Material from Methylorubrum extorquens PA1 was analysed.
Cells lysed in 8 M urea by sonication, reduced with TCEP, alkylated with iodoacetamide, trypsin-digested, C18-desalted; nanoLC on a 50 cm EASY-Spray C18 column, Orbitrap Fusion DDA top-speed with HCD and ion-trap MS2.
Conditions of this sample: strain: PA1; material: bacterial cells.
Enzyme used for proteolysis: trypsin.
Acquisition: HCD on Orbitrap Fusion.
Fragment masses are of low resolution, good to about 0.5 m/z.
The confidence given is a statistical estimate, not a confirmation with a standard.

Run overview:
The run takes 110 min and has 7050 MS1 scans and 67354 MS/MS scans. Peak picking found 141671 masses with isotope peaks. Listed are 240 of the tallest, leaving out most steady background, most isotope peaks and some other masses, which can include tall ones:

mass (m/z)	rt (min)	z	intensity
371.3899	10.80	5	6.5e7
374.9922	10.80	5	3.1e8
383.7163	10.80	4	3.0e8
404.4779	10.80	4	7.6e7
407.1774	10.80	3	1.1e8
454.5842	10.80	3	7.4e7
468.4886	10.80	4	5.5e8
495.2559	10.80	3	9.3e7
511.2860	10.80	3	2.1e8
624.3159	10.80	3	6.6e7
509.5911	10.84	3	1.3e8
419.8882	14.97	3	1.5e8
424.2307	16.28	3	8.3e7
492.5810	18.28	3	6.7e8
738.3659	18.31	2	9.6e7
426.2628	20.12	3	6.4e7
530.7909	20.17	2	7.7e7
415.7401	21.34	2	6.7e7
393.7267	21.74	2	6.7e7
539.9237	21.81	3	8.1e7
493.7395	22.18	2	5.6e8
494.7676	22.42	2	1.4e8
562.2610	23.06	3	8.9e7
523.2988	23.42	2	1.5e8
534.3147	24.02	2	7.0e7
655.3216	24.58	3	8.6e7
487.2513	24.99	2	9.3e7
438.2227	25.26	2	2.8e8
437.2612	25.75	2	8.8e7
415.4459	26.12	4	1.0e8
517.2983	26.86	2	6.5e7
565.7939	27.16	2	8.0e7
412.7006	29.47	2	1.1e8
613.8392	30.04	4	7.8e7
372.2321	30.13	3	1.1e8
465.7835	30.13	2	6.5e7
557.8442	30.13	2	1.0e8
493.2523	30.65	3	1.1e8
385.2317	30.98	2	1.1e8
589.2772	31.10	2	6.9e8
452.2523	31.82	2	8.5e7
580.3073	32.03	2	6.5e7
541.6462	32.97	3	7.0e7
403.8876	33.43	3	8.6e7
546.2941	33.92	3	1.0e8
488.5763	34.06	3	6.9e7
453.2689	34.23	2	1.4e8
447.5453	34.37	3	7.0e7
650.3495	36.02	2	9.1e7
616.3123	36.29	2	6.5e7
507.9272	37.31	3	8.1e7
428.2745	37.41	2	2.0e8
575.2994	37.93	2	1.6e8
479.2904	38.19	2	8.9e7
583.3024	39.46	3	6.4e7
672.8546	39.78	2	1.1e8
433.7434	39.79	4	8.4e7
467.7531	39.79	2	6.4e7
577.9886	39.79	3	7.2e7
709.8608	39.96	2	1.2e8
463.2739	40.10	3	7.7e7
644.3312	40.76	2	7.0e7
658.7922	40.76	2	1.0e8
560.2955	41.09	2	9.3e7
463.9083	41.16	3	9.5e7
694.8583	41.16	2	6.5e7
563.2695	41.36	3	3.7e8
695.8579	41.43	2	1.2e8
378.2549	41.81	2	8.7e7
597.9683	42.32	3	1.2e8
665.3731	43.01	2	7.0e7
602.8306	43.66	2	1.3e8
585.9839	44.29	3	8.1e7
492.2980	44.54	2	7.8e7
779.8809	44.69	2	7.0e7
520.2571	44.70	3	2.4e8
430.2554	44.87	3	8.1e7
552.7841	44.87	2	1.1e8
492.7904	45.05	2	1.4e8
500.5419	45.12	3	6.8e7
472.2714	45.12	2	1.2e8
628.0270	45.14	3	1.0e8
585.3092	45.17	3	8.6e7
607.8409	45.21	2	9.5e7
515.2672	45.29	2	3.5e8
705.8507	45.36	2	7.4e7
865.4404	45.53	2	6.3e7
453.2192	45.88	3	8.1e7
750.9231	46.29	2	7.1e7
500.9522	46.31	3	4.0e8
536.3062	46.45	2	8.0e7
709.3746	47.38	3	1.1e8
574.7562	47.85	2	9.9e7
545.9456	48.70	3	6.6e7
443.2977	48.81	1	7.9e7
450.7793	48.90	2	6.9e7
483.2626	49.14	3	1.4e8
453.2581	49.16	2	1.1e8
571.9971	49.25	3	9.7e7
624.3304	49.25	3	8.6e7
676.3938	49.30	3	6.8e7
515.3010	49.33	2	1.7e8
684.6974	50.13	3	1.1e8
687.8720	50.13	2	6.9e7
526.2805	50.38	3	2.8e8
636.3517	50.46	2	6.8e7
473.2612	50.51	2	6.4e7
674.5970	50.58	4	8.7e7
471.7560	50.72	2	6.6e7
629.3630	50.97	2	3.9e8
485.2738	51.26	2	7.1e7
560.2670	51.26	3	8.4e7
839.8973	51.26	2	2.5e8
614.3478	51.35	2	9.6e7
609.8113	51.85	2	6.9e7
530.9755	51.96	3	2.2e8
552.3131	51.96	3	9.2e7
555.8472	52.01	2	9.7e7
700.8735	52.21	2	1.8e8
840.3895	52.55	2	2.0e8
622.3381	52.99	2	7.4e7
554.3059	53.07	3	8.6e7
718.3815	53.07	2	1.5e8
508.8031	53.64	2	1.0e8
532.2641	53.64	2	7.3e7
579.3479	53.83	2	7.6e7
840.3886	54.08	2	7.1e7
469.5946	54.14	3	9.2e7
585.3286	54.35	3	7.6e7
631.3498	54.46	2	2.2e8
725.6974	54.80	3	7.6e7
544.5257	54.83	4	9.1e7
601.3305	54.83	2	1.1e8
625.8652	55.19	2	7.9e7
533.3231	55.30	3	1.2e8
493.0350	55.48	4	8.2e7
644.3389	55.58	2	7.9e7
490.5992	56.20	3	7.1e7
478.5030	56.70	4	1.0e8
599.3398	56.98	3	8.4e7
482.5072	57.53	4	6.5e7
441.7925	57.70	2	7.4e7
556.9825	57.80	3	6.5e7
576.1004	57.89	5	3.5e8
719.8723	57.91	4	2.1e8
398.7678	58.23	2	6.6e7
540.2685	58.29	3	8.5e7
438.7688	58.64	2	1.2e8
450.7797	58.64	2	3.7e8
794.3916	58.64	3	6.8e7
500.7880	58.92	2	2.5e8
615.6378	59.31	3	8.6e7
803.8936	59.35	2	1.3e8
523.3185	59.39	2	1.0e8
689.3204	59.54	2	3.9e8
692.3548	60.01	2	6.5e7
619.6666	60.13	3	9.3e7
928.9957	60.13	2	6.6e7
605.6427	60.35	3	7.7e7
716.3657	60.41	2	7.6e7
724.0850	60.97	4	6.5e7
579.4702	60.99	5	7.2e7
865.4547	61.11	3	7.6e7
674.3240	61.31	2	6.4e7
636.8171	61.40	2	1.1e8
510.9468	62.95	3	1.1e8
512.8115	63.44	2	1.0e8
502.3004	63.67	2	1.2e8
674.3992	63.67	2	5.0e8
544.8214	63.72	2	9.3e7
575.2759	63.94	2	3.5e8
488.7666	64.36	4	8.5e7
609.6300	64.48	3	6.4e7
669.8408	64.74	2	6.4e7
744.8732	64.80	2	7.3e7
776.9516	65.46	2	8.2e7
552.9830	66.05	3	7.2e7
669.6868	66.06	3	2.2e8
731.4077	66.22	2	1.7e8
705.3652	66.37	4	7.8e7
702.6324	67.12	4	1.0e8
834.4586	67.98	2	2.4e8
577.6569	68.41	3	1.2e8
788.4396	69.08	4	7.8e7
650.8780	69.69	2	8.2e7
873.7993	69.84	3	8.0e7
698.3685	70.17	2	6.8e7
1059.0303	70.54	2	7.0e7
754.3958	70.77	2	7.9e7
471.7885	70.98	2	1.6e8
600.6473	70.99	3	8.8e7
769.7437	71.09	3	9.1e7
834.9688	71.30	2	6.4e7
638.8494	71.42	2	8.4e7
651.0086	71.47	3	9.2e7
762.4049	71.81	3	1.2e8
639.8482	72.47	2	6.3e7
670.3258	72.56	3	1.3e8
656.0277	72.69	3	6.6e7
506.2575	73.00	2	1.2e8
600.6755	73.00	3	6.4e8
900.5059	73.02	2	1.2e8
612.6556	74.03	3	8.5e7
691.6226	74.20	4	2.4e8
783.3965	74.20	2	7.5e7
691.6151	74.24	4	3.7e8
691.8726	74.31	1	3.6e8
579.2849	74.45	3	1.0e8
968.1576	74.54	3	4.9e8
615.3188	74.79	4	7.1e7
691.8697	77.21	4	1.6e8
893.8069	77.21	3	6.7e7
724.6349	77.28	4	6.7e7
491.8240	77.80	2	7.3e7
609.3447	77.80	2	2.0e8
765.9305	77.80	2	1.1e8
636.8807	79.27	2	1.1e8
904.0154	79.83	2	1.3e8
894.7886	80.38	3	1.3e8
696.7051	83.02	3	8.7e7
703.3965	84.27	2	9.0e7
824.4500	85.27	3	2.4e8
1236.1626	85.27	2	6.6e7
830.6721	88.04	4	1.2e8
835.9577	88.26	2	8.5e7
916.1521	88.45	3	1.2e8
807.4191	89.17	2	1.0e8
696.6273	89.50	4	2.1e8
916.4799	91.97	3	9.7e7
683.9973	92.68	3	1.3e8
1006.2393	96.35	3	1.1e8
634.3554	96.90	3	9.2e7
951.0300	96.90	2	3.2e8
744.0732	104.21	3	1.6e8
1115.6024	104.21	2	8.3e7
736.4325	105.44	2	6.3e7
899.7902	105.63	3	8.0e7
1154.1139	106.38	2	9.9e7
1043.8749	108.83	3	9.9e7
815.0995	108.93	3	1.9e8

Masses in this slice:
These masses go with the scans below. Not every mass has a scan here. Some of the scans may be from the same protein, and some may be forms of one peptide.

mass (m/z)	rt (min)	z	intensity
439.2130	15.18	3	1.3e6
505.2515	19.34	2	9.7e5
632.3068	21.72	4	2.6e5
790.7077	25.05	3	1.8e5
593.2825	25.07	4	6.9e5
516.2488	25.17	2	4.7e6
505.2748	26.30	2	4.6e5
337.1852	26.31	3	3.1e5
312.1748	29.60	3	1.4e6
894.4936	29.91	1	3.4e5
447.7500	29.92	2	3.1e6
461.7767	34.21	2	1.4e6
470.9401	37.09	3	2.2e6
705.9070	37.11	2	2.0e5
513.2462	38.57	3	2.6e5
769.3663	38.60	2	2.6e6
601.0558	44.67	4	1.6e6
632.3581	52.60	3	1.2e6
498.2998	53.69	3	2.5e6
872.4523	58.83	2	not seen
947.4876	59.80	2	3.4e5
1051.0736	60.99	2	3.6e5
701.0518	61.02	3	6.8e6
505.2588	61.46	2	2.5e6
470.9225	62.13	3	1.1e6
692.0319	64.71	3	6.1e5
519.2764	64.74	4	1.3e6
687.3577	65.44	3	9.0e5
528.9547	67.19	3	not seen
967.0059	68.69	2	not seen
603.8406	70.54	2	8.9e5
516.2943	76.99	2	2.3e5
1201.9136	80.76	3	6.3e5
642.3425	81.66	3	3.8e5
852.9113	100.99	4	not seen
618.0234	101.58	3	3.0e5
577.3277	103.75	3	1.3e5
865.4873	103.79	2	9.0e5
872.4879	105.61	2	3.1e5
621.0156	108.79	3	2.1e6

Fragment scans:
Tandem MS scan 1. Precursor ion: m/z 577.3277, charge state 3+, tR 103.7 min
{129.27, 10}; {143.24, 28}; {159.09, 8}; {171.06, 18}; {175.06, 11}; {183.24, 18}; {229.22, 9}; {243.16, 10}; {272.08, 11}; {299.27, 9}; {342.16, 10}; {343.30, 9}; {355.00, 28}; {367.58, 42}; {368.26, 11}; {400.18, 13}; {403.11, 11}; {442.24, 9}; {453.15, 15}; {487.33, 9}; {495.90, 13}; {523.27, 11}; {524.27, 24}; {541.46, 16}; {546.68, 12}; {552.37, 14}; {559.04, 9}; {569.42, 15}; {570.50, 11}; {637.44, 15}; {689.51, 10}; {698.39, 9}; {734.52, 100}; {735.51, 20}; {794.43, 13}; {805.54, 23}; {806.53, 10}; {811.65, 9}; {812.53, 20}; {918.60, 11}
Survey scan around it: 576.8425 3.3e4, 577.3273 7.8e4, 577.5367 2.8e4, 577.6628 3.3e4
Peak annotations: y1 (175.06); y3 (453.15); y4 (524.27); y6 (734.52); y6(2+) (367.58); y7 (805.54); y8 (918.60); b2 (171.06); b3 (299.27); b4 (400.18); b8 (812.53); b6-18 (552.37); b8-18 (794.43); a2 (143.24); y5 or y11(2+) (637.44); y6+i (735.51); y7+i (806.53)
Best candidate: GLQTGIIEIAPLAFMR 0.99
Source protein: PhoH-like protein (ybeZ, A0A2N9AP38, Methylorubrum extorquens)

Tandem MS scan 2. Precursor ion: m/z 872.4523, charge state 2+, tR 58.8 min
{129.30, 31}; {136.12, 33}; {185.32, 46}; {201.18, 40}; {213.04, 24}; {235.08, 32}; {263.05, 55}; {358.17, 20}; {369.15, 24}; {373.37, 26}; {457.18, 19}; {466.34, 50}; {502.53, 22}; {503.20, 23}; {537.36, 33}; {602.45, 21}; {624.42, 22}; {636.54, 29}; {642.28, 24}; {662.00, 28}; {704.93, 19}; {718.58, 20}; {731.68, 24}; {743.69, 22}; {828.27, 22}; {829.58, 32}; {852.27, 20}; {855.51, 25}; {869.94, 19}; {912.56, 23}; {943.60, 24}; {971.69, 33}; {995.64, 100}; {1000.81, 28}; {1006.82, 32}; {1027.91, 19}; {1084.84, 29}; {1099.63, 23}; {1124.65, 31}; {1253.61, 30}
Peak annotations: y3 (369.15); y4 (466.34); y5 (537.36); y6 (636.54); y9 (995.64); y10 (1124.65); y11 (1253.61); b2 (263.05); b5-18 (602.45); b7-18 (828.27); a2 (235.08); immonium Y (136.12)
Best candidate: VYVEEEPVYVAPPPR 0.99
Source protein: Transmembrane protein (KEC54_18155, A0A1P8QRZ0, Methylorubrum extorquens)

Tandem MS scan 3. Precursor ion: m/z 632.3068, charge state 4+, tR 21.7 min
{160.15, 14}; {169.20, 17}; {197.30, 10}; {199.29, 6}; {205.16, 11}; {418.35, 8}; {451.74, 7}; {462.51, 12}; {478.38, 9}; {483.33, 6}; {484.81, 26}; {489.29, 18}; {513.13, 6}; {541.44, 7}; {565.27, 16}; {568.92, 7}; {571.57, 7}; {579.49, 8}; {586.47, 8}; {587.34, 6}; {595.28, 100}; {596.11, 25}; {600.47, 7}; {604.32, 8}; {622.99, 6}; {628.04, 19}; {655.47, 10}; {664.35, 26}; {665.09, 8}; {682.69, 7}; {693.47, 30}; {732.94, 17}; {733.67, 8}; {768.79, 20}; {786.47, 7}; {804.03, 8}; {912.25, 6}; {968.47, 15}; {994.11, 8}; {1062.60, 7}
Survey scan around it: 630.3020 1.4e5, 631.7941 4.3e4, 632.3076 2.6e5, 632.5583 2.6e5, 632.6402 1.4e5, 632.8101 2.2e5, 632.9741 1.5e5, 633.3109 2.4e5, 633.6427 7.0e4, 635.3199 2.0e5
Peak annotations: y4 (483.33); y8(2+) (478.38); y10(2+) (571.57); y12(2+) (664.35); y13(2+) (732.94); y13(3+) (489.29); y14(2+) (768.79); y15(2+) (804.03); y16(3+) (565.27); y17(2+) (912.25); b5 (541.44); b10 (1062.60); b11(2+) (600.47); b13(2+) (693.47); b15(2+) (786.47); y12-18(2+) (655.47); precursor-18(4+) (628.04)
Best candidate: RIVTAYESAAHGEGESDRNPNPR 0.90
Source protein: PhoH-like protein (ybeZ, A0A2N9AP38, Methylorubrum extorquens)

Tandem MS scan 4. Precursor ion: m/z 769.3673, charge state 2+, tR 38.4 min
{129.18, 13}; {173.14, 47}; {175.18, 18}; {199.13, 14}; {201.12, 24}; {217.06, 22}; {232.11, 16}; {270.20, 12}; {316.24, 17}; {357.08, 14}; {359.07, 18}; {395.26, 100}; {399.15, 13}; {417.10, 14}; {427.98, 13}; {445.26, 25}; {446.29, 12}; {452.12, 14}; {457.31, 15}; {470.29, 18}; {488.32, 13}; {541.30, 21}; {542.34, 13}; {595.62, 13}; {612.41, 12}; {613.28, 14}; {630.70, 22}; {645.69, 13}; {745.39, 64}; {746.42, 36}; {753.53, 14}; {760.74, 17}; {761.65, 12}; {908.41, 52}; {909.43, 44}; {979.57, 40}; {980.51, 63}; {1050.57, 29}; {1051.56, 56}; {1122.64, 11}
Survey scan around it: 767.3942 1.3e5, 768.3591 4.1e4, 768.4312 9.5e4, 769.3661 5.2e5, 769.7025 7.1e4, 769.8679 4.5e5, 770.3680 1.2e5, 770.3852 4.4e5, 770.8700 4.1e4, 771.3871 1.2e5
Peak annotations: y1 (175.18); y2 (232.11); y5 (445.26); y8 (745.39); y9 (908.41); y10 (979.57); y11 (1050.57); b2 (201.12); b3 (316.24); b4 (417.10); b5 (488.32); b4-18 (399.15); b5-18 (470.29); b6-18 (541.30); b7-18 (612.41); b7-17 (613.28); a2 (173.14); y8+i (746.42)
Best candidate: SIDTAAAYGNEGGVGR 0.99
Source protein: Oxidoreductase (BK022_00745, A0A1S1P982, Methylorubrum extorquens)

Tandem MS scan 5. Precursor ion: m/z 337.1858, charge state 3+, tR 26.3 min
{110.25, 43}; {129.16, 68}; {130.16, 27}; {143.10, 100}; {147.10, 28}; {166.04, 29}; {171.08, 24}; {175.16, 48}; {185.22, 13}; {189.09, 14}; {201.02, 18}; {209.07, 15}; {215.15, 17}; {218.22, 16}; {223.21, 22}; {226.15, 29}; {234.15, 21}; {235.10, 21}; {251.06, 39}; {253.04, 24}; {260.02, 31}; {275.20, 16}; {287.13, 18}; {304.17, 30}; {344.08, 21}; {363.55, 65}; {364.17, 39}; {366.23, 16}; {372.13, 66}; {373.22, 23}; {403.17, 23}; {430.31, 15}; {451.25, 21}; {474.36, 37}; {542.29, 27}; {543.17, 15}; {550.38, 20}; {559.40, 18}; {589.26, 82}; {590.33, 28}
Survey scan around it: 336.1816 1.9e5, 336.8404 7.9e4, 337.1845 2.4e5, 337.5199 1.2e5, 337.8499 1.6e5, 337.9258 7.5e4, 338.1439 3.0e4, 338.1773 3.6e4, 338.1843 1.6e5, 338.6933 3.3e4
Peak annotations: y1 (175.16); y2 (304.17); y3 (403.17); y4 (474.36); y5 (589.26); y6(2+) (363.55); b2 (171.08); y2-17 (287.13); a2 (143.10); immonium H (110.25); y5+i (590.33)
Best candidate: GLLHDAVER 0.99
Source protein: Tellurite resistance TerB family protein (BK022_18225, A0A1S1P2N6, Methylorubrum extorquens)

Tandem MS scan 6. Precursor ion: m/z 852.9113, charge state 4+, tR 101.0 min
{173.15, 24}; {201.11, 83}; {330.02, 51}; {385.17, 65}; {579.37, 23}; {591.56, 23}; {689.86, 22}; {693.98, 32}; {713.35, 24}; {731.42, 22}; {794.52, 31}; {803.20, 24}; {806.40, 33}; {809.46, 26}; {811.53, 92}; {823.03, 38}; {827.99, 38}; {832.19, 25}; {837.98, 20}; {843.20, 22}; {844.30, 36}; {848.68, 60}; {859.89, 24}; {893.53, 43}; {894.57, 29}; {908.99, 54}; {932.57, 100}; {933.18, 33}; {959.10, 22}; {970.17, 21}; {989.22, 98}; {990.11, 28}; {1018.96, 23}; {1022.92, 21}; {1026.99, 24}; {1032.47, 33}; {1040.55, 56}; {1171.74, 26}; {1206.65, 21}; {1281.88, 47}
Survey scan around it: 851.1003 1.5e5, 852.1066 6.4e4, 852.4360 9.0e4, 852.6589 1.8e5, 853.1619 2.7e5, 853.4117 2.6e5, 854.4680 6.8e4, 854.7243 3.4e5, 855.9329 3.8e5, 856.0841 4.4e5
Peak annotations: y3 (385.17); y5 (579.37); y8 (893.53); y9 (1040.55); y14(2+) (859.89); y16(2+) (959.10); y17(2+) (1032.47); y20(3+) (811.53); y22(3+) (908.99); y23(3+) (932.57); y24(3+) (970.17); y25(3+) (989.22); y26(3+) (1026.99); b2 (201.11); b3 (330.02); a2 (173.15); y13(2+) or b14(2+) (794.52); y8+i (894.57)
Best candidate: AEELGIAYEPDRFPTMFWDVFGEQGHPIR with an M+1 precursor 0.99
Source protein: Putative ATPase (TK0001_0918, A0A2N9AK34, Methylorubrum extorquens)

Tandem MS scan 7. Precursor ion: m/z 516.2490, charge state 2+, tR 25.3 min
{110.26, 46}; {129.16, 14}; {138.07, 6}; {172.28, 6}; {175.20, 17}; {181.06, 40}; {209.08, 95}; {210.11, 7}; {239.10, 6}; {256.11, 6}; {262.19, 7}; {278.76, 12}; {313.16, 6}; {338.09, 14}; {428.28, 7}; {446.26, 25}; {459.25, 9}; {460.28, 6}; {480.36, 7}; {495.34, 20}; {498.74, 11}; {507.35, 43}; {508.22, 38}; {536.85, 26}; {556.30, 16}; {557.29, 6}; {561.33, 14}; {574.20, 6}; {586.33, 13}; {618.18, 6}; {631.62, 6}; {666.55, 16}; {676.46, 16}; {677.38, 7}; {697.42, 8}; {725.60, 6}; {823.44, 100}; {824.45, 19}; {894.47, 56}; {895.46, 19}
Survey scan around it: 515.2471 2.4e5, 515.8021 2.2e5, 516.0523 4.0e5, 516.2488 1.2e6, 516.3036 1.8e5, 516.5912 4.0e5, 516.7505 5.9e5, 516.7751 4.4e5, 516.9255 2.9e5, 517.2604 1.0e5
Peak annotations: y1 (175.20); y4 (446.26); y5 (561.33); y6 (676.46); y7 (823.44); y8 (894.47); b2 (209.08); b5 (586.33); y4-18 (428.28); b3-18 (338.09); a2 (181.06); precursor-18(2+) (507.35); y6+i (677.38); y7+i (824.45); y8+i (895.46)
Best candidate: HAFDDSLAR 0.99
Source protein: Oxidoreductase (BK022_00745, A0A1S1P982, Methylorubrum extorquens)

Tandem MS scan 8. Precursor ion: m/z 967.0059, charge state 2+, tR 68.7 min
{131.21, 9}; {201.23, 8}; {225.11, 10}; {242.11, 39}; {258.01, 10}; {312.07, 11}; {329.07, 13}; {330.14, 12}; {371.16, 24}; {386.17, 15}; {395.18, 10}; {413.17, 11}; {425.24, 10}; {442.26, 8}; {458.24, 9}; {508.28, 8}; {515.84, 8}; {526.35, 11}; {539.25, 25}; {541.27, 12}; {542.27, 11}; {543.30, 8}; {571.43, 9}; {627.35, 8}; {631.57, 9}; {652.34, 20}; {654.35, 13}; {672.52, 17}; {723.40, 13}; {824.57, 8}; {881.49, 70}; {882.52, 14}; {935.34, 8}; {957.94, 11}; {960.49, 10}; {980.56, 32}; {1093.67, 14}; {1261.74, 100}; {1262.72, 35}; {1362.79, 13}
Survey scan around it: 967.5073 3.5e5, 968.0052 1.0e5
Peak annotations: y3 (395.18); y5 (539.25); y6 (652.34); y7 (723.40); y8 (824.57); y9 (881.49); y10 (980.56); y11 (1093.67); y13 (1261.74); y13(2+) (631.57); y14 (1362.79); b2 (242.11); b3 (371.16); b4 (442.26); b5 (571.43); b6 (672.52); b2-17 (225.11); b4-17 (425.24); b6-18 (654.35); precursor-18(2+) (957.94); y9+i (882.52); y13+i (1262.72)
Best candidate: LQEAETPALVGTALGSGYR 0.99
Source protein: Oxidoreductase (BK022_00745, A0A1S1P982, Methylorubrum extorquens)

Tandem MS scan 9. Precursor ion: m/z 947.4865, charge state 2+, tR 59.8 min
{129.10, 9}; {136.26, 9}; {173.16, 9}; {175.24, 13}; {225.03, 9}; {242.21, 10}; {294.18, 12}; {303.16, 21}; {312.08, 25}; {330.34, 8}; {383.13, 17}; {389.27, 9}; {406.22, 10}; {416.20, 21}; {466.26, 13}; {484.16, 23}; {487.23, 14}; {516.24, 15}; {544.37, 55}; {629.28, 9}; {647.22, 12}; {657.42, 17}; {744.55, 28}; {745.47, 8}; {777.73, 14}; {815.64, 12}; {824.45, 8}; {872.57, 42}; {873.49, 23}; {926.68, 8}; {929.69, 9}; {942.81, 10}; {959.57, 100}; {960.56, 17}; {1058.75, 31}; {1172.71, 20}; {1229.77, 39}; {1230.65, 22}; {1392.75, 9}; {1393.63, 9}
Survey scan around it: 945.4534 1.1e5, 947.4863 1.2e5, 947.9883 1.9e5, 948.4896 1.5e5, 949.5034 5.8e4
Peak annotations: y1 (175.24); y2 (303.16); y3 (416.20); y4 (487.23); y5 (544.37); y6 (657.42); y7 (744.55); y8 (815.64); y9 (872.57); y10 (959.57); y11 (1058.75); y12 (1172.71); y13 (1229.77); y14 (1392.75); b3 (330.34); b2-18 (225.03); b3-18 (312.08); b4-18 (383.13); b5-18 (484.16); b6-18 (647.22); immonium Y (136.26); y7+i (745.47); y9+i (873.49); y10+i (960.56); y13+i (1230.65); y14+i (1393.63)
Best candidate: ELSATYGNVSGASIGAIQR 0.99
Source protein: Putative ATPase (TK0001_0918, A0A2N9AK34, Methylorubrum extorquens)

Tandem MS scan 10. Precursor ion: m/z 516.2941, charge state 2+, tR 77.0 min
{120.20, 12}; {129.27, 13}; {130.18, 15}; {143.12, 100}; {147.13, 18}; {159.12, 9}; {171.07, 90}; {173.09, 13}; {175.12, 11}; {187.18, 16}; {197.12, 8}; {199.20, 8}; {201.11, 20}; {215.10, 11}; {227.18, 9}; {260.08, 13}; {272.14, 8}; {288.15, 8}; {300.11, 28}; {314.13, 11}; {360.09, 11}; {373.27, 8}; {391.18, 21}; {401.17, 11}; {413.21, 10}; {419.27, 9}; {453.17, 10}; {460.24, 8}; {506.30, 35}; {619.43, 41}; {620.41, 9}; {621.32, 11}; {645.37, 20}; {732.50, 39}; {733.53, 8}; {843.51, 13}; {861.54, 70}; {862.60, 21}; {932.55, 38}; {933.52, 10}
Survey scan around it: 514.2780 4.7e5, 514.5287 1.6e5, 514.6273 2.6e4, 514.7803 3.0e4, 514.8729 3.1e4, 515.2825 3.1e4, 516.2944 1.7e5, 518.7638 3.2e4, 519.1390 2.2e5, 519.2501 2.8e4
Peak annotations: y1 (147.13); y2 (260.08); y3 (391.18); y4 (506.30); y5 (619.43); y6 (732.50); y7 (861.54); y8 (932.55); b2 (171.07); b3 (300.11); b4 (413.21); y1-18 (129.27); y1-17 (130.18); y3-18 (373.27); y7-18 (843.51); a2 (143.12); a3 (272.14); y5+i (620.41); y6+i (733.53); y7+i (862.60); y8+i (933.52)
Best candidate: VAELLDMLK 0.99
Source protein: ABC transporter ATP-binding protein (KEC54_07120, A0AAX3WIA8, Methylorubrum extorquens)

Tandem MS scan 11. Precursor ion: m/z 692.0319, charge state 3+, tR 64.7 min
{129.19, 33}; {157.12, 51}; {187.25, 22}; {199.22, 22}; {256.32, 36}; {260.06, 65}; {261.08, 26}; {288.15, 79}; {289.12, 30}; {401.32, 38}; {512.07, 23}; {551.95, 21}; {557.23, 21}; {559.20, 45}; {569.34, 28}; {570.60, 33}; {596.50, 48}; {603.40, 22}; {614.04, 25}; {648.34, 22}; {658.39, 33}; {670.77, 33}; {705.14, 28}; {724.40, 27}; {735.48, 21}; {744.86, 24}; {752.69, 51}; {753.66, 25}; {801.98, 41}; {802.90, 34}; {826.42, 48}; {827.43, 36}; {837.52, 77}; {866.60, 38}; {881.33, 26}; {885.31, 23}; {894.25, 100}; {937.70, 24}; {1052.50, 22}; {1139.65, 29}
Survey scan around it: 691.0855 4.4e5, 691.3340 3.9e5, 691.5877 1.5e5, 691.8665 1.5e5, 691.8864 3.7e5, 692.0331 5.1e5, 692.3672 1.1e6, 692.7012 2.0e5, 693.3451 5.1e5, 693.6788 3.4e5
Peak annotations: y5 (569.34); y7 (826.42); y9 (1052.50); y10 (1139.65); y10(2+) (570.60); y14(2+) (752.69); y15(2+) (801.98); y16(2+) (837.52); y17(2+) (894.25); y17(3+) (596.50); y18(3+) (658.39); b2 (288.15); b3 (401.32); b10(2+) (512.07); y1-18 (157.12); a2 (260.06); b14-18(2+) or b14-17(2+) (744.86)
Best candidate: TWLAVGHAVSLLEQGHAER 0.99
Source protein: PhoH-like protein (ybeZ, A0A2N9AP38, Methylorubrum extorquens)

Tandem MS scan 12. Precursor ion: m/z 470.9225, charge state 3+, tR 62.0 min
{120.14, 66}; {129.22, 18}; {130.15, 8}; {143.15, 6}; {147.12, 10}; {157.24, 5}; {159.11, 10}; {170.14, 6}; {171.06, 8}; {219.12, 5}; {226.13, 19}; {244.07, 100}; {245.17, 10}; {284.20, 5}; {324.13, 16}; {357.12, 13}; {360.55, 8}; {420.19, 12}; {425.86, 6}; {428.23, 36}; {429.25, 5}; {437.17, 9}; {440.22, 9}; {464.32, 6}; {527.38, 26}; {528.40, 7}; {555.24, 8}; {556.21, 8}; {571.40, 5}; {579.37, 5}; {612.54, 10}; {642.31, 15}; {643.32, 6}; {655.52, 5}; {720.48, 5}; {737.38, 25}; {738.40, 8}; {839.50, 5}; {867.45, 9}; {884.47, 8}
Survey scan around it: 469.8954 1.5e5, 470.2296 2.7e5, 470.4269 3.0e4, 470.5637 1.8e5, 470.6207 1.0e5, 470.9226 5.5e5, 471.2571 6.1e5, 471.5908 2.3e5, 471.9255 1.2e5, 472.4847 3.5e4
Peak annotations: y1 (147.12); y2 (244.07); y3 (357.12); y4 (428.23); y5 (527.38); b2 (324.13); b3 (437.17); b3(2+) (219.12); b6 (737.38); b7 (884.47); y2-18 (226.13); b3-17 (420.19); immonium F (120.14); immonium W (159.11); y4+i (429.25); y5+i (528.40); b6+i (738.40)
Best candidate: WHIENGFVAIPK 0.99
Source protein: Oxidoreductase (BK022_00745, A0A1S1P982, Methylorubrum extorquens)

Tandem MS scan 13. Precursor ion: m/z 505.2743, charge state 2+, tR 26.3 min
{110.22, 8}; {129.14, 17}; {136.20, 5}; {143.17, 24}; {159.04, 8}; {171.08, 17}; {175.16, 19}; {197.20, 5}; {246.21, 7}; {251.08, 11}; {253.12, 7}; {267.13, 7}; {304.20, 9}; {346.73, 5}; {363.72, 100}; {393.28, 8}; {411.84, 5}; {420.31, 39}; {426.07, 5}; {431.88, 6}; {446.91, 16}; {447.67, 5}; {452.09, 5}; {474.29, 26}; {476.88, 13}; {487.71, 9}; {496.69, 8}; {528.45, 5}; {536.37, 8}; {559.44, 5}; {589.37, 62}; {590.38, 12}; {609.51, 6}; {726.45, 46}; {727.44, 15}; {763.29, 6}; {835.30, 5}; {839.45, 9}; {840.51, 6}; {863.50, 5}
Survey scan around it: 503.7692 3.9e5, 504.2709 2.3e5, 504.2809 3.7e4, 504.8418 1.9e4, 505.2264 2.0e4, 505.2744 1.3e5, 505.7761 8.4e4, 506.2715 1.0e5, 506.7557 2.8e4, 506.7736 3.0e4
The same neutral mass as scan 5, at another charge and at about the same time. Recurring here: that scan's b2, y1, y2, y4, y5 and y6(2+).
Peak annotations: y1 (175.16); y2 (304.20); y4 (474.29); y5 (589.37); y6 (726.45); y6(2+) (363.72); y7 (839.45); y7(2+) (420.31); y8(2+) (476.88); b2 (171.08); b5 (536.37); a2 (143.17); a4 (393.28); immonium H (110.22); y5+i (590.38); y6+i (727.44); y7+i (840.51)
Best candidate: GLLHDAVER 0.99
Source protein: Tellurite resistance TerB family protein (BK022_18225, A0A1S1P2N6, Methylorubrum extorquens)

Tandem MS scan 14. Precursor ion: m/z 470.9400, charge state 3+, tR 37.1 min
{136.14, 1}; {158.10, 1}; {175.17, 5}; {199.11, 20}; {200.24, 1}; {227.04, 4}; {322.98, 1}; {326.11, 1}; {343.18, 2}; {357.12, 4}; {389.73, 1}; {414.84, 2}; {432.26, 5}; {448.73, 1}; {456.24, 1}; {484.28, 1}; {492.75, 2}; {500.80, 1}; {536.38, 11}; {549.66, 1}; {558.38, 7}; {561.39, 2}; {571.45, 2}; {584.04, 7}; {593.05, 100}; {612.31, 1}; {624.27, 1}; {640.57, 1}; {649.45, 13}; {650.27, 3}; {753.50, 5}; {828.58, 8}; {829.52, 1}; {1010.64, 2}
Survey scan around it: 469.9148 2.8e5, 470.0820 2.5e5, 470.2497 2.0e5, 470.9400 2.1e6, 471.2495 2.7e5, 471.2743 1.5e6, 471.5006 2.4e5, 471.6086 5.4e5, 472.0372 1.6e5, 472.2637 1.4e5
Peak annotations: y1 (175.17); y4 (432.26); y5 (561.39); y8 (828.58); y10(2+) (536.38); y11(2+) (593.05); y12(2+) (649.45); b2 (227.04); y3-18 (343.18); y7-18(2+) (357.12); y11-18(2+) (584.04); a2 (199.11); y8+i (829.52)
Best candidate: LILSRPAVEAGER 0.99
Source protein: PhoH-like protein (ybeZ, A0A2N9AP38, Methylorubrum extorquens)

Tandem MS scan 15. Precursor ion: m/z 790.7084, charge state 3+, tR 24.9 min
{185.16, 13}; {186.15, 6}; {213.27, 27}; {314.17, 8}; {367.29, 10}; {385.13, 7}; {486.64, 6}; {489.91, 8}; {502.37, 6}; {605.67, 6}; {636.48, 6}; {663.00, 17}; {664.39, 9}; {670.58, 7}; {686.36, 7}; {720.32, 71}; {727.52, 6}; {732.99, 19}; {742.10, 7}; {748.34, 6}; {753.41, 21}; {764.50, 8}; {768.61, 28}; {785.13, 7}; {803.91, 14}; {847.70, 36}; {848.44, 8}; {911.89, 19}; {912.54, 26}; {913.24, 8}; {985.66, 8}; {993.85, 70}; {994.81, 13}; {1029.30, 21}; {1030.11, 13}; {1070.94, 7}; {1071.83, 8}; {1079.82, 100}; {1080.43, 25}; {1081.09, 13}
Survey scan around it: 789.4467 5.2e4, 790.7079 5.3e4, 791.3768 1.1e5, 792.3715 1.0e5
Compared with scan 3, the neutral mass is about 156.09 Da lighter. Shared peaks include that scan's y12(2+), y14(2+), y15(2+) and y17(2+). Shifted by that mass: scan 3's b5 to 385.13 (b4 here).
Peak annotations: y6 (753.41); y12(2+) (664.39); y14(2+) (768.61); y15(2+) (803.91); y16(2+) (847.70); y17(2+) (911.89); y18(2+) (993.85); y18(3+) (663.00); y19(2+) (1029.30); y19(3+) (686.36); y20(2+) (1079.82); y20(3+) (720.32); b2 (213.27); b3 (314.17); b4 (385.13); b7 (764.50); b4-18 (367.29); a2 (185.16); y13(2+) or b21(3+) (732.99)
Best candidate: IVTAYESAAHGEGESDRNPNPR 0.90
Source protein: PhoH-like protein (ybeZ, A0A2N9AP38, Methylorubrum extorquens)

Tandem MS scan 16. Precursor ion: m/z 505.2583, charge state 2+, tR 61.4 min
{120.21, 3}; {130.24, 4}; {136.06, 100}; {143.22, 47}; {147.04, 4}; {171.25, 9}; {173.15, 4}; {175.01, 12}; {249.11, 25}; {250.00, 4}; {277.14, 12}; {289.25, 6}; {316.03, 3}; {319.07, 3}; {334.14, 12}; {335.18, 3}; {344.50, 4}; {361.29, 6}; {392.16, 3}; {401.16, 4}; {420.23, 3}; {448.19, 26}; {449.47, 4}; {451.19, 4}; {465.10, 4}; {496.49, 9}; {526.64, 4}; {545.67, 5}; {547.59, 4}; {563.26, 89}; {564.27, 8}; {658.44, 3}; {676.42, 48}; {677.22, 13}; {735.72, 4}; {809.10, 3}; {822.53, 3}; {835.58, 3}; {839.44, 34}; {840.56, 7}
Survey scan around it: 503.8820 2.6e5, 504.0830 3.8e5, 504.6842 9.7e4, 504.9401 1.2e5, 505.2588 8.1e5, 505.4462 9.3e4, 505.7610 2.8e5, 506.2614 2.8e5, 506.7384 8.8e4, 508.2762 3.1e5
Peak annotations: y1 (175.01); y2 (361.29); y3 (448.19); y4 (563.26); y5 (676.42); y6 (839.44); y6(2+) (420.23); b2 (171.25); b3 (334.14); b7 (835.58); y5-18 (658.44); y6-17 (822.53); a2 (143.22); precursor-18(2+) (496.49); immonium Y (136.06); y4+i (564.27); y6+i (840.56)
Best candidate: GLYLDSWR 0.99
Source protein: Oxidoreductase (BK022_00745, A0A1S1P982, Methylorubrum extorquens)

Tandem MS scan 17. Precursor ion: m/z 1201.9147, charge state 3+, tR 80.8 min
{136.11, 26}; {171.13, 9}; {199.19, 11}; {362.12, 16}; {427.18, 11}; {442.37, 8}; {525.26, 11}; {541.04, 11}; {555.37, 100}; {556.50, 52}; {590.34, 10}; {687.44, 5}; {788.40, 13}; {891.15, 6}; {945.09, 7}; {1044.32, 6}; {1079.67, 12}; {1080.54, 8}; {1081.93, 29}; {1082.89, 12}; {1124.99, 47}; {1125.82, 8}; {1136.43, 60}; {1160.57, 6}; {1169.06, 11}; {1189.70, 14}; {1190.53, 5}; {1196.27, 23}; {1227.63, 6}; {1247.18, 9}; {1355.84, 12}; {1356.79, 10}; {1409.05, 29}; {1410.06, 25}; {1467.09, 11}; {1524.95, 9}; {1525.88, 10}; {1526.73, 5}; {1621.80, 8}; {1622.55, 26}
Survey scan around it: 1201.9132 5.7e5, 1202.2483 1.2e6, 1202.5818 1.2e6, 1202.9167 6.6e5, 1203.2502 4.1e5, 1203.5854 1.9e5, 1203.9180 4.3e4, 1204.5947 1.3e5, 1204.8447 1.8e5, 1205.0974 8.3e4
Peak annotations: y5 (555.37); y11 (1079.67); y13 (1355.84); y27(2+) (1409.05); y31(2+) (1621.80); y31(3+) (1081.93); b2 (199.19); b3 (362.12); b7 (788.40); b11 (1227.63); b4-17 (442.37); a2 (171.13); b21(2+) or y22(2+) (1124.99); precursor-18(3+) (1196.27); immonium Y (136.11); y11+i (1080.54); y13+i (1356.79)
Best candidate: TPYPVDDPNIDEPRGPGSEPDYLPGGPTDPGIRL 0.60
Source protein: Uncharacterized protein (KEC54_04410, A0A1P8QK80, Methylorubrum extorquens), if the peptide is right

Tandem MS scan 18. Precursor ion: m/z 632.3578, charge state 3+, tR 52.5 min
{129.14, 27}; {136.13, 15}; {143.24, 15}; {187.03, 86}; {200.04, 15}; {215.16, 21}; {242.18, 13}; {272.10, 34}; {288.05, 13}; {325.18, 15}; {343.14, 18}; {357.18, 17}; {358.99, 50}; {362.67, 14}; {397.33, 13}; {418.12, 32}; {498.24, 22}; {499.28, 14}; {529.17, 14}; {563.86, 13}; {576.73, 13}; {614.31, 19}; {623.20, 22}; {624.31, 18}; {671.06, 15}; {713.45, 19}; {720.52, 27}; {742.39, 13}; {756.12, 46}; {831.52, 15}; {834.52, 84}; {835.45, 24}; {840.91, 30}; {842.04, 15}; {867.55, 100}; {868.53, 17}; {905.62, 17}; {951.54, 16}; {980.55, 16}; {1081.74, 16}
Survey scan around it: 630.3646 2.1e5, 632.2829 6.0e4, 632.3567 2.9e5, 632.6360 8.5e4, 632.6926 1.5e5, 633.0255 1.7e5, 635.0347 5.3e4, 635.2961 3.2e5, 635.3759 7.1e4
Peak annotations: y4 (498.24); y6 (713.45); y8 (867.55); y9 (980.55); y10 (1081.74); y11(2+) (576.73); y13(2+) (671.06); y14(2+) (720.52); y15(2+) (756.12); y17(2+) (840.91); b2 (215.16); a2 (187.03); a7 (614.31); y2 or b3 (272.10); y6(2+) or a4 (357.18); y8+i (868.53)
Best candidate: TLGIAVSTATIPGSKPEPR 0.99
Source protein: Dihydroxyacetone kinase (Glycerone kinase) (dhaK, A0A2N9AWM6, Methylorubrum extorquens)

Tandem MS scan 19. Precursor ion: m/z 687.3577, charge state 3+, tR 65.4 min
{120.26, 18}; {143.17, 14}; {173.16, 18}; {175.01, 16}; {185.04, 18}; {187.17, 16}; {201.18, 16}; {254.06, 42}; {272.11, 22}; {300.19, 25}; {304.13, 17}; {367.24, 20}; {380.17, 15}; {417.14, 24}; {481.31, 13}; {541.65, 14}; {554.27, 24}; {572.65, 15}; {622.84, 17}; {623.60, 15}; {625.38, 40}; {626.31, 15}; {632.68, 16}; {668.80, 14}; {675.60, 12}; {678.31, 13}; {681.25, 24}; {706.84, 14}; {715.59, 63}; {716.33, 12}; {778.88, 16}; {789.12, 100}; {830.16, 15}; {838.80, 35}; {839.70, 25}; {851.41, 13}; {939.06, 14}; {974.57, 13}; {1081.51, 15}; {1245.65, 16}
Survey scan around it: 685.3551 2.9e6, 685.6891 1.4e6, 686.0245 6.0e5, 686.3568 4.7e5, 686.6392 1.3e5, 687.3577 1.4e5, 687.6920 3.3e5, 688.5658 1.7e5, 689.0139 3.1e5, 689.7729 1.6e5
Peak annotations: y1 (175.01); y2 (304.13); y3 (417.14); y4 (554.27); y5 (625.38); y9 (1081.51); y9(2+) (541.65); y10(2+) (622.84); y12(2+) (715.59); y13(2+) (789.12); y14(2+) (838.80); b2 (185.04); b3 (272.11); b12(2+) (668.80); b3-18 (254.06); b4-18 (367.24); b9-18(2+) (481.31); immonium F (120.26); y5+i (626.31)
Best candidate: LASLVFGQYDQNVAHIER 0.99
Source protein: PhoH-like protein (ybeZ, A0A2N9AP38, Methylorubrum extorquens)

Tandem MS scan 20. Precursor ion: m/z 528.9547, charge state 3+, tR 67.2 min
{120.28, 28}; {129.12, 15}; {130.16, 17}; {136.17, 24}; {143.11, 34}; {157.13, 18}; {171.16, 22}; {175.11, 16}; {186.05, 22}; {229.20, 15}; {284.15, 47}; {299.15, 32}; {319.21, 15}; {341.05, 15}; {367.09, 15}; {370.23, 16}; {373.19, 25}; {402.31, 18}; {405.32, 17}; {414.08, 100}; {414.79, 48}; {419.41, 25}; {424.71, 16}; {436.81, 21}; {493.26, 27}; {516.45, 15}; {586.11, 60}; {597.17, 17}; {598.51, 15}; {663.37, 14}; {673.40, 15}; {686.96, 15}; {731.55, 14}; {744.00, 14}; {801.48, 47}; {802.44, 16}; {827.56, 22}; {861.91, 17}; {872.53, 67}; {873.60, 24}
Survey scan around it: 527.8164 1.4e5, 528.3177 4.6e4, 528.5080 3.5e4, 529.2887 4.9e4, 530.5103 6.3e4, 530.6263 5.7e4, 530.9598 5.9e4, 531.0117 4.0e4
Peak annotations: y1 (175.11); y3 (373.19); y5 (597.17); y5(2+) (299.15); y7 (801.48); y8 (872.53); y8(2+) (436.81); y11(2+) (586.11); y1-18 (157.13); b3-18 (284.15); y9(2+) or y4-17 (493.26); immonium F (120.28); y7+i (802.44); y8+i (873.60)
Best candidate: STLLNAIAGFSHPTR 0.99
Source protein: ABC transporter ATP-binding protein (KEC54_07120, A0AAX3WIA8, Methylorubrum extorquens)

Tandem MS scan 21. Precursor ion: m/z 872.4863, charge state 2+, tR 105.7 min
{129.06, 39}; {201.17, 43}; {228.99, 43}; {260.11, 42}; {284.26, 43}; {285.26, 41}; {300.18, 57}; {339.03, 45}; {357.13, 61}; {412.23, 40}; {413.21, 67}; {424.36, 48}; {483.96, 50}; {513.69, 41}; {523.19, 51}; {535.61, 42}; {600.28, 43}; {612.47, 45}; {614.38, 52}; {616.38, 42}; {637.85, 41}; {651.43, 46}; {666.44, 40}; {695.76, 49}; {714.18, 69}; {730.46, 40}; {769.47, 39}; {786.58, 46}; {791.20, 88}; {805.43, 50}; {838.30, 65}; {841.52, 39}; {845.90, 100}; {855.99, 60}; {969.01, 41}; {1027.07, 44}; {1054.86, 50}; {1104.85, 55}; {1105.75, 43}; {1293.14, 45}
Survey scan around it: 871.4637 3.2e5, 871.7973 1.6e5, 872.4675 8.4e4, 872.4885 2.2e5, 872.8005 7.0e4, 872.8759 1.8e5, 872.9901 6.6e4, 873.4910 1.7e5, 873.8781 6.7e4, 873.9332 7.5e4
Peak annotations: y2 (260.11); y7 (786.58); y10 (1104.85); y12(2+) (666.44); b3 (284.26); b4 (413.21); b7-18 (769.47); y10+i (1105.75)
Best candidate: LAVEQVFGNLIDNALK 0.90
Source protein: histidine kinase (TK0001_0306, A0A2N9AHQ8, Methylorubrum extorquens)

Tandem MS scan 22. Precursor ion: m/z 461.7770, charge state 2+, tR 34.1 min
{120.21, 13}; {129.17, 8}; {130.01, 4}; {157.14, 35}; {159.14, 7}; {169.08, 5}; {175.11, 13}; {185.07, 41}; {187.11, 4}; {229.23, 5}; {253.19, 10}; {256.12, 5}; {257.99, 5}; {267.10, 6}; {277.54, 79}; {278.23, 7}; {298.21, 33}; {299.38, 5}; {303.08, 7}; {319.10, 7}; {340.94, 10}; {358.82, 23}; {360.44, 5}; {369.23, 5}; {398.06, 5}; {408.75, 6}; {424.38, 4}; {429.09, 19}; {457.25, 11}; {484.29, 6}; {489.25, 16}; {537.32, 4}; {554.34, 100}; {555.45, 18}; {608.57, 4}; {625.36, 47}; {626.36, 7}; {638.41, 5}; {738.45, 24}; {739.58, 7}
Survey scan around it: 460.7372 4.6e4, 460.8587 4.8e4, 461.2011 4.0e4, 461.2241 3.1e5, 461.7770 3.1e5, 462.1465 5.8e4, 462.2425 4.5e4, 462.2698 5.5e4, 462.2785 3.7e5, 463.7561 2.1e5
Peak annotations: y1 (175.11); y4 (457.25); y4(2+) (229.23); y5 (554.34); y5(2+) (277.54); y6 (625.36); y7 (738.45); b2 (185.07); b3 (298.21); b4 (369.23); y5-17 (537.32); a2 (157.14); y5+i (555.45); y6+i (626.36); y7+i (739.58)
Best candidate: ALIAPPQGR 0.99
Source protein: Putative ATPase (TK0001_0918, A0A2N9AK34, Methylorubrum extorquens)

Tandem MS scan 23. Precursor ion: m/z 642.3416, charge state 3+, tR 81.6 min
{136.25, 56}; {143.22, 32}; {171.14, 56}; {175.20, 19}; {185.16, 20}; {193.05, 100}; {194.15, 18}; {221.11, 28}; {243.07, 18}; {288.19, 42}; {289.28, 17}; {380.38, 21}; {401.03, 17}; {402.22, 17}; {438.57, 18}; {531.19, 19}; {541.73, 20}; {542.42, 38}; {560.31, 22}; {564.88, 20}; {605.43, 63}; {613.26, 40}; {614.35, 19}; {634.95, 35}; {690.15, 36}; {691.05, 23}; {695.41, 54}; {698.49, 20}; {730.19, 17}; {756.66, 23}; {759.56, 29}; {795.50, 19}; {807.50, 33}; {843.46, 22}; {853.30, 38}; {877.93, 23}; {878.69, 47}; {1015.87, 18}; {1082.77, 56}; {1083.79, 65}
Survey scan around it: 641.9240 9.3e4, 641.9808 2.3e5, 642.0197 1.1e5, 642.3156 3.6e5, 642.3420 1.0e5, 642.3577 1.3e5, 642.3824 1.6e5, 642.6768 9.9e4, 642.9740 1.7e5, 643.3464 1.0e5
Peak annotations: y1 (175.20); y2 (288.19); y6 (759.56); y6(2+) (380.38); y9 (1082.77); y10(2+) (634.95); y14(2+) (877.93); b2 (171.14); b7 (843.46); a2 (143.22)
Best candidate: VADENQWPLIDLKDLR 0.99
Source protein: Putative ATPase (TK0001_0918, A0A2N9AK34, Methylorubrum extorquens)

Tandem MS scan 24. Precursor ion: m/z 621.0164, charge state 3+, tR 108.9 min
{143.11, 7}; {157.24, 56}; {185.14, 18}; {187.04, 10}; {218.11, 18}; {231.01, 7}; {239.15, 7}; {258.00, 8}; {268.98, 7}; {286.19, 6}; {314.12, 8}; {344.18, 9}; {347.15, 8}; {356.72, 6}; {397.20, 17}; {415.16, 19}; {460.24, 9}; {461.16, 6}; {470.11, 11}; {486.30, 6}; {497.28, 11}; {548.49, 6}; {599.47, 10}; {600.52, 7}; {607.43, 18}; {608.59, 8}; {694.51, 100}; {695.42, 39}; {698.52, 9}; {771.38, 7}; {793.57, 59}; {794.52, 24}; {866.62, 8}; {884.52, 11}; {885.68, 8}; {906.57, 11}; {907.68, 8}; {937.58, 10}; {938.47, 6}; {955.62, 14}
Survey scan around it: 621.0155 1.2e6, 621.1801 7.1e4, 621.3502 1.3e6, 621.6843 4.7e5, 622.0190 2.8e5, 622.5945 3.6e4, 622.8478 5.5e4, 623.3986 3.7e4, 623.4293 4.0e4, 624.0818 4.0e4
Peak annotations: y2 (218.11); y3 (347.15); y4 (460.24); y4(2+) (231.01); y5 (607.43); y6 (694.51); y7 (793.57); y8 (906.57); b2 (185.14); b3 (286.19); b4 (415.16); b6 (599.47); b7 (698.52); b9 (884.52); b10 (955.62); b9-18 (866.62); b10-18 (937.58); a2 (157.24); b4-18 or y7(2+) (397.20); y5+i (608.59); y6+i (695.42); y7+i (794.52); y8+i (907.68); b10-18+i (938.47)
Best candidate: AITELAVGEALVSFLEAK 0.99
Source protein: Putative ATPase (TK0001_0918, A0A2N9AK34, Methylorubrum extorquens)

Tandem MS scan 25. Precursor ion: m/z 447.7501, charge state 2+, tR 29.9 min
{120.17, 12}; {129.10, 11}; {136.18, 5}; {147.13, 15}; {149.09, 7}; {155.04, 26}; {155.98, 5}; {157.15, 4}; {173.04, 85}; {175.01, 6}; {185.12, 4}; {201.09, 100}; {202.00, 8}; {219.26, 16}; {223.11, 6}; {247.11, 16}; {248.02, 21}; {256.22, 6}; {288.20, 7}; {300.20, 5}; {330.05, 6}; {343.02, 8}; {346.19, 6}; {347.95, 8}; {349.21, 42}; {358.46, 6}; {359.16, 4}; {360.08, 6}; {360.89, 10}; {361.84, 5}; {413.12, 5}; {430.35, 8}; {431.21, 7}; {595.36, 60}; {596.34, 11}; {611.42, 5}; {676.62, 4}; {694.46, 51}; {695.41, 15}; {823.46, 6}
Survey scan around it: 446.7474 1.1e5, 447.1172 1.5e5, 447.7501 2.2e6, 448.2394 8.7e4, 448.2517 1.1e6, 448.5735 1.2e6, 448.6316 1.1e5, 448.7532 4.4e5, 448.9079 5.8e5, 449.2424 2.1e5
Peak annotations: y1 (147.13); y2 (248.02); y3 (349.21); y5 (595.36); y6 (694.46); y6(2+) (347.95); y7 (823.46); b2 (201.09); b3 (300.20); y1-18 (129.10); y4-18 (430.35); a2 (173.04); immonium F (120.17); y5+i (596.34); y6+i (695.41)
Best candidate: AEVFVTTK 0.99
Source protein: Oxidoreductase (BK022_00745, A0A1S1P982, Methylorubrum extorquens)

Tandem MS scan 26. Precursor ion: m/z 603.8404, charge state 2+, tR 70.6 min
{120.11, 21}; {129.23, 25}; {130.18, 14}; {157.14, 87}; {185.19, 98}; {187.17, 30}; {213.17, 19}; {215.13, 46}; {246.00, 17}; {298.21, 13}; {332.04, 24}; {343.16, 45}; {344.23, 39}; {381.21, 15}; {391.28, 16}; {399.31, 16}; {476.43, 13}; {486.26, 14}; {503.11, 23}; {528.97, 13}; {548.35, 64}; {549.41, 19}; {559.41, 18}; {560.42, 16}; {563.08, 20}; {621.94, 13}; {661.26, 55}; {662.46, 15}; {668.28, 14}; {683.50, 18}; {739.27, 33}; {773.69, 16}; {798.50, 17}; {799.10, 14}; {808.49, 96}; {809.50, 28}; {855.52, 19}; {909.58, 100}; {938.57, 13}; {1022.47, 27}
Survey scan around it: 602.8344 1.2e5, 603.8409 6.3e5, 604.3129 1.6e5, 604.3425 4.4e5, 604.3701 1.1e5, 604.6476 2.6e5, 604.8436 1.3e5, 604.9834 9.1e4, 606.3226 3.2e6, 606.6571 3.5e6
Peak annotations: y3 (332.04); y5 (548.35); y6 (661.26); y7 (808.49); y8 (909.58); y9 (1022.47); b2 (185.19); b3 (298.21); b4 (399.31); y1-18 (129.23); b4-18 (381.21); a2 (157.14); immonium F (120.11); y5+i (549.41); y6+i (662.46); y7+i (809.50)
Best candidate: ALLTFLSENAK 0.99
Source protein: Putative ATPase (TK0001_0918, A0A2N9AK34, Methylorubrum extorquens)

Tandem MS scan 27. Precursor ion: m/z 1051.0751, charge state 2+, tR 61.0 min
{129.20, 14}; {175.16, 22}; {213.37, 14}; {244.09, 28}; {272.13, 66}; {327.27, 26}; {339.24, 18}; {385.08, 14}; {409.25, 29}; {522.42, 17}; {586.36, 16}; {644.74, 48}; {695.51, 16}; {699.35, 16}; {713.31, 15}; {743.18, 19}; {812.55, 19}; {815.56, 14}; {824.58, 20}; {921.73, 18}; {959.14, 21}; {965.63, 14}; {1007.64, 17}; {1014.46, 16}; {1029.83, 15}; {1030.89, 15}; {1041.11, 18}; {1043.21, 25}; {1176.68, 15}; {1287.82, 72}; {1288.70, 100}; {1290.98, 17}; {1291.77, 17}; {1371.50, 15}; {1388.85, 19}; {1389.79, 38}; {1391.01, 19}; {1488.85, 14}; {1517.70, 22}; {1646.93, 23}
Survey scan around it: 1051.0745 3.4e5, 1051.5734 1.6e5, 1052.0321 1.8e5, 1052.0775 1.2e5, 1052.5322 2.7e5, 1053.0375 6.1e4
Peak annotations: y1 (175.16); y2 (272.13); y3 (409.25); y4 (522.42); y11 (1287.82); y11(2+) (644.74); y12 (1388.85); b2 (213.37); b3 (327.27); b7 (713.31); b7-18 (695.51); b10-17 (965.63); a6 (586.36)
Best candidate: LVNETGVTPALNQIELHPR 0.90
Source protein: Oxidoreductase (BK022_00745, A0A1S1P982, Methylorubrum extorquens)

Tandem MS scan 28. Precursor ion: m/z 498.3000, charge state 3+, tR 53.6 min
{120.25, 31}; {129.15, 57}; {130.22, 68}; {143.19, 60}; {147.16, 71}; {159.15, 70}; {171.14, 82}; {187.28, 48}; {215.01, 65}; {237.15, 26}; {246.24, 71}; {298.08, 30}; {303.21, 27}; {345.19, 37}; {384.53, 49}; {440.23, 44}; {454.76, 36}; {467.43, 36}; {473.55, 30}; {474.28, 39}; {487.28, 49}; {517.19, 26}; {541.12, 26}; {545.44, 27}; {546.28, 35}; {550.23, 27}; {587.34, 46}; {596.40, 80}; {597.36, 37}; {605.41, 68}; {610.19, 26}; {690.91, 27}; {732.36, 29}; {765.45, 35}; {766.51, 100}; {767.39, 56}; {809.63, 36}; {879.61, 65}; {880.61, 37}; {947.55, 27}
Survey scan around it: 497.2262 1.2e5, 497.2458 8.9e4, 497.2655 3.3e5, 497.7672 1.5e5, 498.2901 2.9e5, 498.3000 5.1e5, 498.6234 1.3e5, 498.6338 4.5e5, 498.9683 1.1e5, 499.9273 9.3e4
Peak annotations: y1 (147.16); y2 (246.24); y3 (345.19); y7 (766.51); y8 (879.61); y8(2+) (440.23); y12(2+) (605.41); b2 (171.14); y1-18 (129.15); a2 (143.19); y7+i (767.39); y8+i (880.61)
Best candidate: LGITGTALGNHLVVK 0.99
Source protein: PhoH-like protein (ybeZ, A0A2N9AP38, Methylorubrum extorquens)

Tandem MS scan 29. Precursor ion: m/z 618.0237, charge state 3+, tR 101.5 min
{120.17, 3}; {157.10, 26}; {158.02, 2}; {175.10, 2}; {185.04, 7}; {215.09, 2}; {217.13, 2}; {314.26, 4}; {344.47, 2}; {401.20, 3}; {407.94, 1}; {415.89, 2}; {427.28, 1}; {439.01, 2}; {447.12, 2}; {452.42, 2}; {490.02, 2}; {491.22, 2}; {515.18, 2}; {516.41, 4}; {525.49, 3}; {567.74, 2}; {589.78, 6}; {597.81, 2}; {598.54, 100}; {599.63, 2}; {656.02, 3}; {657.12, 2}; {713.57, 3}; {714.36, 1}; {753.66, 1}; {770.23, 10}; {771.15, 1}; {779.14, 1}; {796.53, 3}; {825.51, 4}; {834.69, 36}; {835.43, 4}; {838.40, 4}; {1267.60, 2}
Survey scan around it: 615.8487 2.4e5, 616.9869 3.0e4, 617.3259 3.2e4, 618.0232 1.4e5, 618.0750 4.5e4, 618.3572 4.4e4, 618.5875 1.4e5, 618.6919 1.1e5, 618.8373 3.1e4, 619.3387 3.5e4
Peak annotations: y3 (401.20); y4 (516.41); y10(2+) (598.54); y11(2+) (656.02); y12(2+) (713.57); y13(2+) (770.23); y14(2+) (834.69); b2 (185.04); b3 (314.26); b4 (427.28); a2 or y1-18 (157.10)
Best candidate: AIELDDPRVTLLDLLR 0.99
Source protein: (2Fe-2S)-binding protein (KEC54_15760, A0AAX3W966, Methylorubrum extorquens)

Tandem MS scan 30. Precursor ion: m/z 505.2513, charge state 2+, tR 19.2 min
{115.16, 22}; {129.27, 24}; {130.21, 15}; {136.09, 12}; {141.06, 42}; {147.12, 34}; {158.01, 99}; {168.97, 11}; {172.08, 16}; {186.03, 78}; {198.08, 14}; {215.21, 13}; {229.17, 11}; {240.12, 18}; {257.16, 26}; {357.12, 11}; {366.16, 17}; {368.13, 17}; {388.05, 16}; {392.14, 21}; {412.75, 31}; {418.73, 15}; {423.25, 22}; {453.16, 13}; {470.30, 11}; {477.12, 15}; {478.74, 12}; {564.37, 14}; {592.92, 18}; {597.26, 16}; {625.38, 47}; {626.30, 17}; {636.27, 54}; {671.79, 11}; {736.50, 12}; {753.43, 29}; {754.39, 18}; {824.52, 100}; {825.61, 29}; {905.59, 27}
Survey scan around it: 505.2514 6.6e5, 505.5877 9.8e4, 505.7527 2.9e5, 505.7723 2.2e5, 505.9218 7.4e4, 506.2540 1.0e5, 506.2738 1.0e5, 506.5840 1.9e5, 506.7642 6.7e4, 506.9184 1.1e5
Peak annotations: y1 (147.12); y3 (423.25); y5 (625.38); y6 (753.43); y7 (824.52); y7(2+) (412.75); b2 (186.03); b3 (257.16); b3-17 (240.12); a2 (158.01); a3 (229.17); b4-17 or y6-18(2+) (368.13); immonium Y (136.09); y5+i (626.30); y6+i (754.39); y7+i (825.61)
Best candidate: NAAQSDYIK 0.99
Source protein: PhoH-like protein (ybeZ, A0A2N9AP38, Methylorubrum extorquens)

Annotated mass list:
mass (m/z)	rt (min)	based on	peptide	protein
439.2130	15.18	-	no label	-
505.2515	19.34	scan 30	NAAQSDYIK	ybeZ
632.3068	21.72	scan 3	RIVTAYESAAHGEGESDRNPNPR	ybeZ
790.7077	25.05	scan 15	IVTAYESAAHGEGESDRNPNPR	ybeZ
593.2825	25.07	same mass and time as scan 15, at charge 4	IVTAYESAAHGEGESDRNPNPR	ybeZ
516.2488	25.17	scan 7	HAFDDSLAR	Oxidoreductase (A0A1S1P982)
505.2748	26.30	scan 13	GLLHDAVER	Tellurite resistance TerB family protein (A0A1S1P2N6)
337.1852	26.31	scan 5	GLLHDAVER	Tellurite resistance TerB family protein (A0A1S1P2N6)
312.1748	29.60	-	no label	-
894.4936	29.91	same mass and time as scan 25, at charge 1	AEVFVTTK	Oxidoreductase (A0A1S1P982)
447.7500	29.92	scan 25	AEVFVTTK	Oxidoreductase (A0A1S1P982)
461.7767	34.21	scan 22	ALIAPPQGR	Putative ATPase (A0A2N9AK34)
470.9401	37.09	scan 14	LILSRPAVEAGER	ybeZ
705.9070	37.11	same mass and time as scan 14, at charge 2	LILSRPAVEAGER	ybeZ
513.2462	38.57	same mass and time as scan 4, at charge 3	SIDTAAAYGNEGGVGR	Oxidoreductase (A0A1S1P982)
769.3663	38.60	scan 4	SIDTAAAYGNEGGVGR	Oxidoreductase (A0A1S1P982)
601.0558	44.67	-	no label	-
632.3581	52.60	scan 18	TLGIAVSTATIPGSKPEPR	dhaK
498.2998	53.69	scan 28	LGITGTALGNHLVVK	ybeZ
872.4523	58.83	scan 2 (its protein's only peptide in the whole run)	VYVEEEPVYVAPPPR	Transmembrane protein (A0A1P8QRZ0) (rests on one peptide)
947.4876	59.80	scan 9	ELSATYGNVSGASIGAIQR	Putative ATPase (A0A2N9AK34)
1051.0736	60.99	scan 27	LVNETGVTPALNQIELHPR	Oxidoreductase (A0A1S1P982)
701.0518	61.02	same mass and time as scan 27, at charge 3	LVNETGVTPALNQIELHPR	Oxidoreductase (A0A1S1P982)
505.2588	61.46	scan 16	GLYLDSWR	Oxidoreductase (A0A1S1P982)
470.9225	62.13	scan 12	WHIENGFVAIPK	Oxidoreductase (A0A1S1P982)
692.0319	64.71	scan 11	TWLAVGHAVSLLEQGHAER	ybeZ
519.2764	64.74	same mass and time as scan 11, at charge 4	TWLAVGHAVSLLEQGHAER	ybeZ
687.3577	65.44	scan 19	LASLVFGQYDQNVAHIER	ybeZ
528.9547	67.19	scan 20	STLLNAIAGFSHPTR	ABC transporter ATP-binding protein (A0AAX3WIA8)
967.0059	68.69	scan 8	LQEAETPALVGTALGSGYR	Oxidoreductase (A0A1S1P982)
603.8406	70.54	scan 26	ALLTFLSENAK	Putative ATPase (A0A2N9AK34)
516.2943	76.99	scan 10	VAELLDMLK	ABC transporter ATP-binding protein (A0AAX3WIA8)
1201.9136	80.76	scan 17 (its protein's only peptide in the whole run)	TPYPVDDPNIDEPRGPGSEPDYLPGGPTDPGIRL (uncertain)	Uncharacterized protein (A0A1P8QK80), if the peptide is right (rests on one peptide)
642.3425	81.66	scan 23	VADENQWPLIDLKDLR	Putative ATPase (A0A2N9AK34)
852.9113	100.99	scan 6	AEELGIAYEPDRFPTMFWDVFGEQGHPIR with an M+1 precursor	Putative ATPase (A0A2N9AK34)
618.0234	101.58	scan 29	AIELDDPRVTLLDLLR	(2Fe-2S)-binding protein (A0AAX3W966)
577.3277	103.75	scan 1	GLQTGIIEIAPLAFMR	ybeZ
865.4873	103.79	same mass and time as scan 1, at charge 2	GLQTGIIEIAPLAFMR	ybeZ
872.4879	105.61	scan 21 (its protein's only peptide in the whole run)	LAVEQVFGNLIDNALK	histidine kinase (A0A2N9AHQ8) (rests on one peptide)
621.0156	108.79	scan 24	AITELAVGEALVSFLEAK	Putative ATPase (A0A2N9AK34)

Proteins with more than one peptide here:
- Scans 1, 3, 11, 14, 15, 19, 28 and 30: 8 peptides of PhoH-like protein (ybeZ, A0A2N9AP38, Methylorubrum extorquens). These scans cover residues 40-57, 59-73, 148-156, 175-206, 241-256 and 341-363 of its 368 residues.
- Scans 4, 7, 8, 12, 16, 25 and 27: 7 peptides of Oxidoreductase (BK022_00745, A0A1S1P982, Methylorubrum extorquens). These scans cover residues 28-62, 72-79, 92-100, 119-126, 153-171 and 223-234 of its 278 residues.
- Scans 6, 9, 22, 23, 24 and 26: 6 peptides of Putative ATPase (TK0001_0918, A0A2N9AK34, Methylorubrum extorquens). These scans cover residues 86-114, 145-190, 357-374 and 383-391 of its 521 residues.
- Scans 10 and 20: 2 peptides of ABC transporter ATP-binding protein (KEC54_07120, A0AAX3WIA8, Methylorubrum extorquens). These scans cover residues 77-91 and 145-153 of its 293 residues.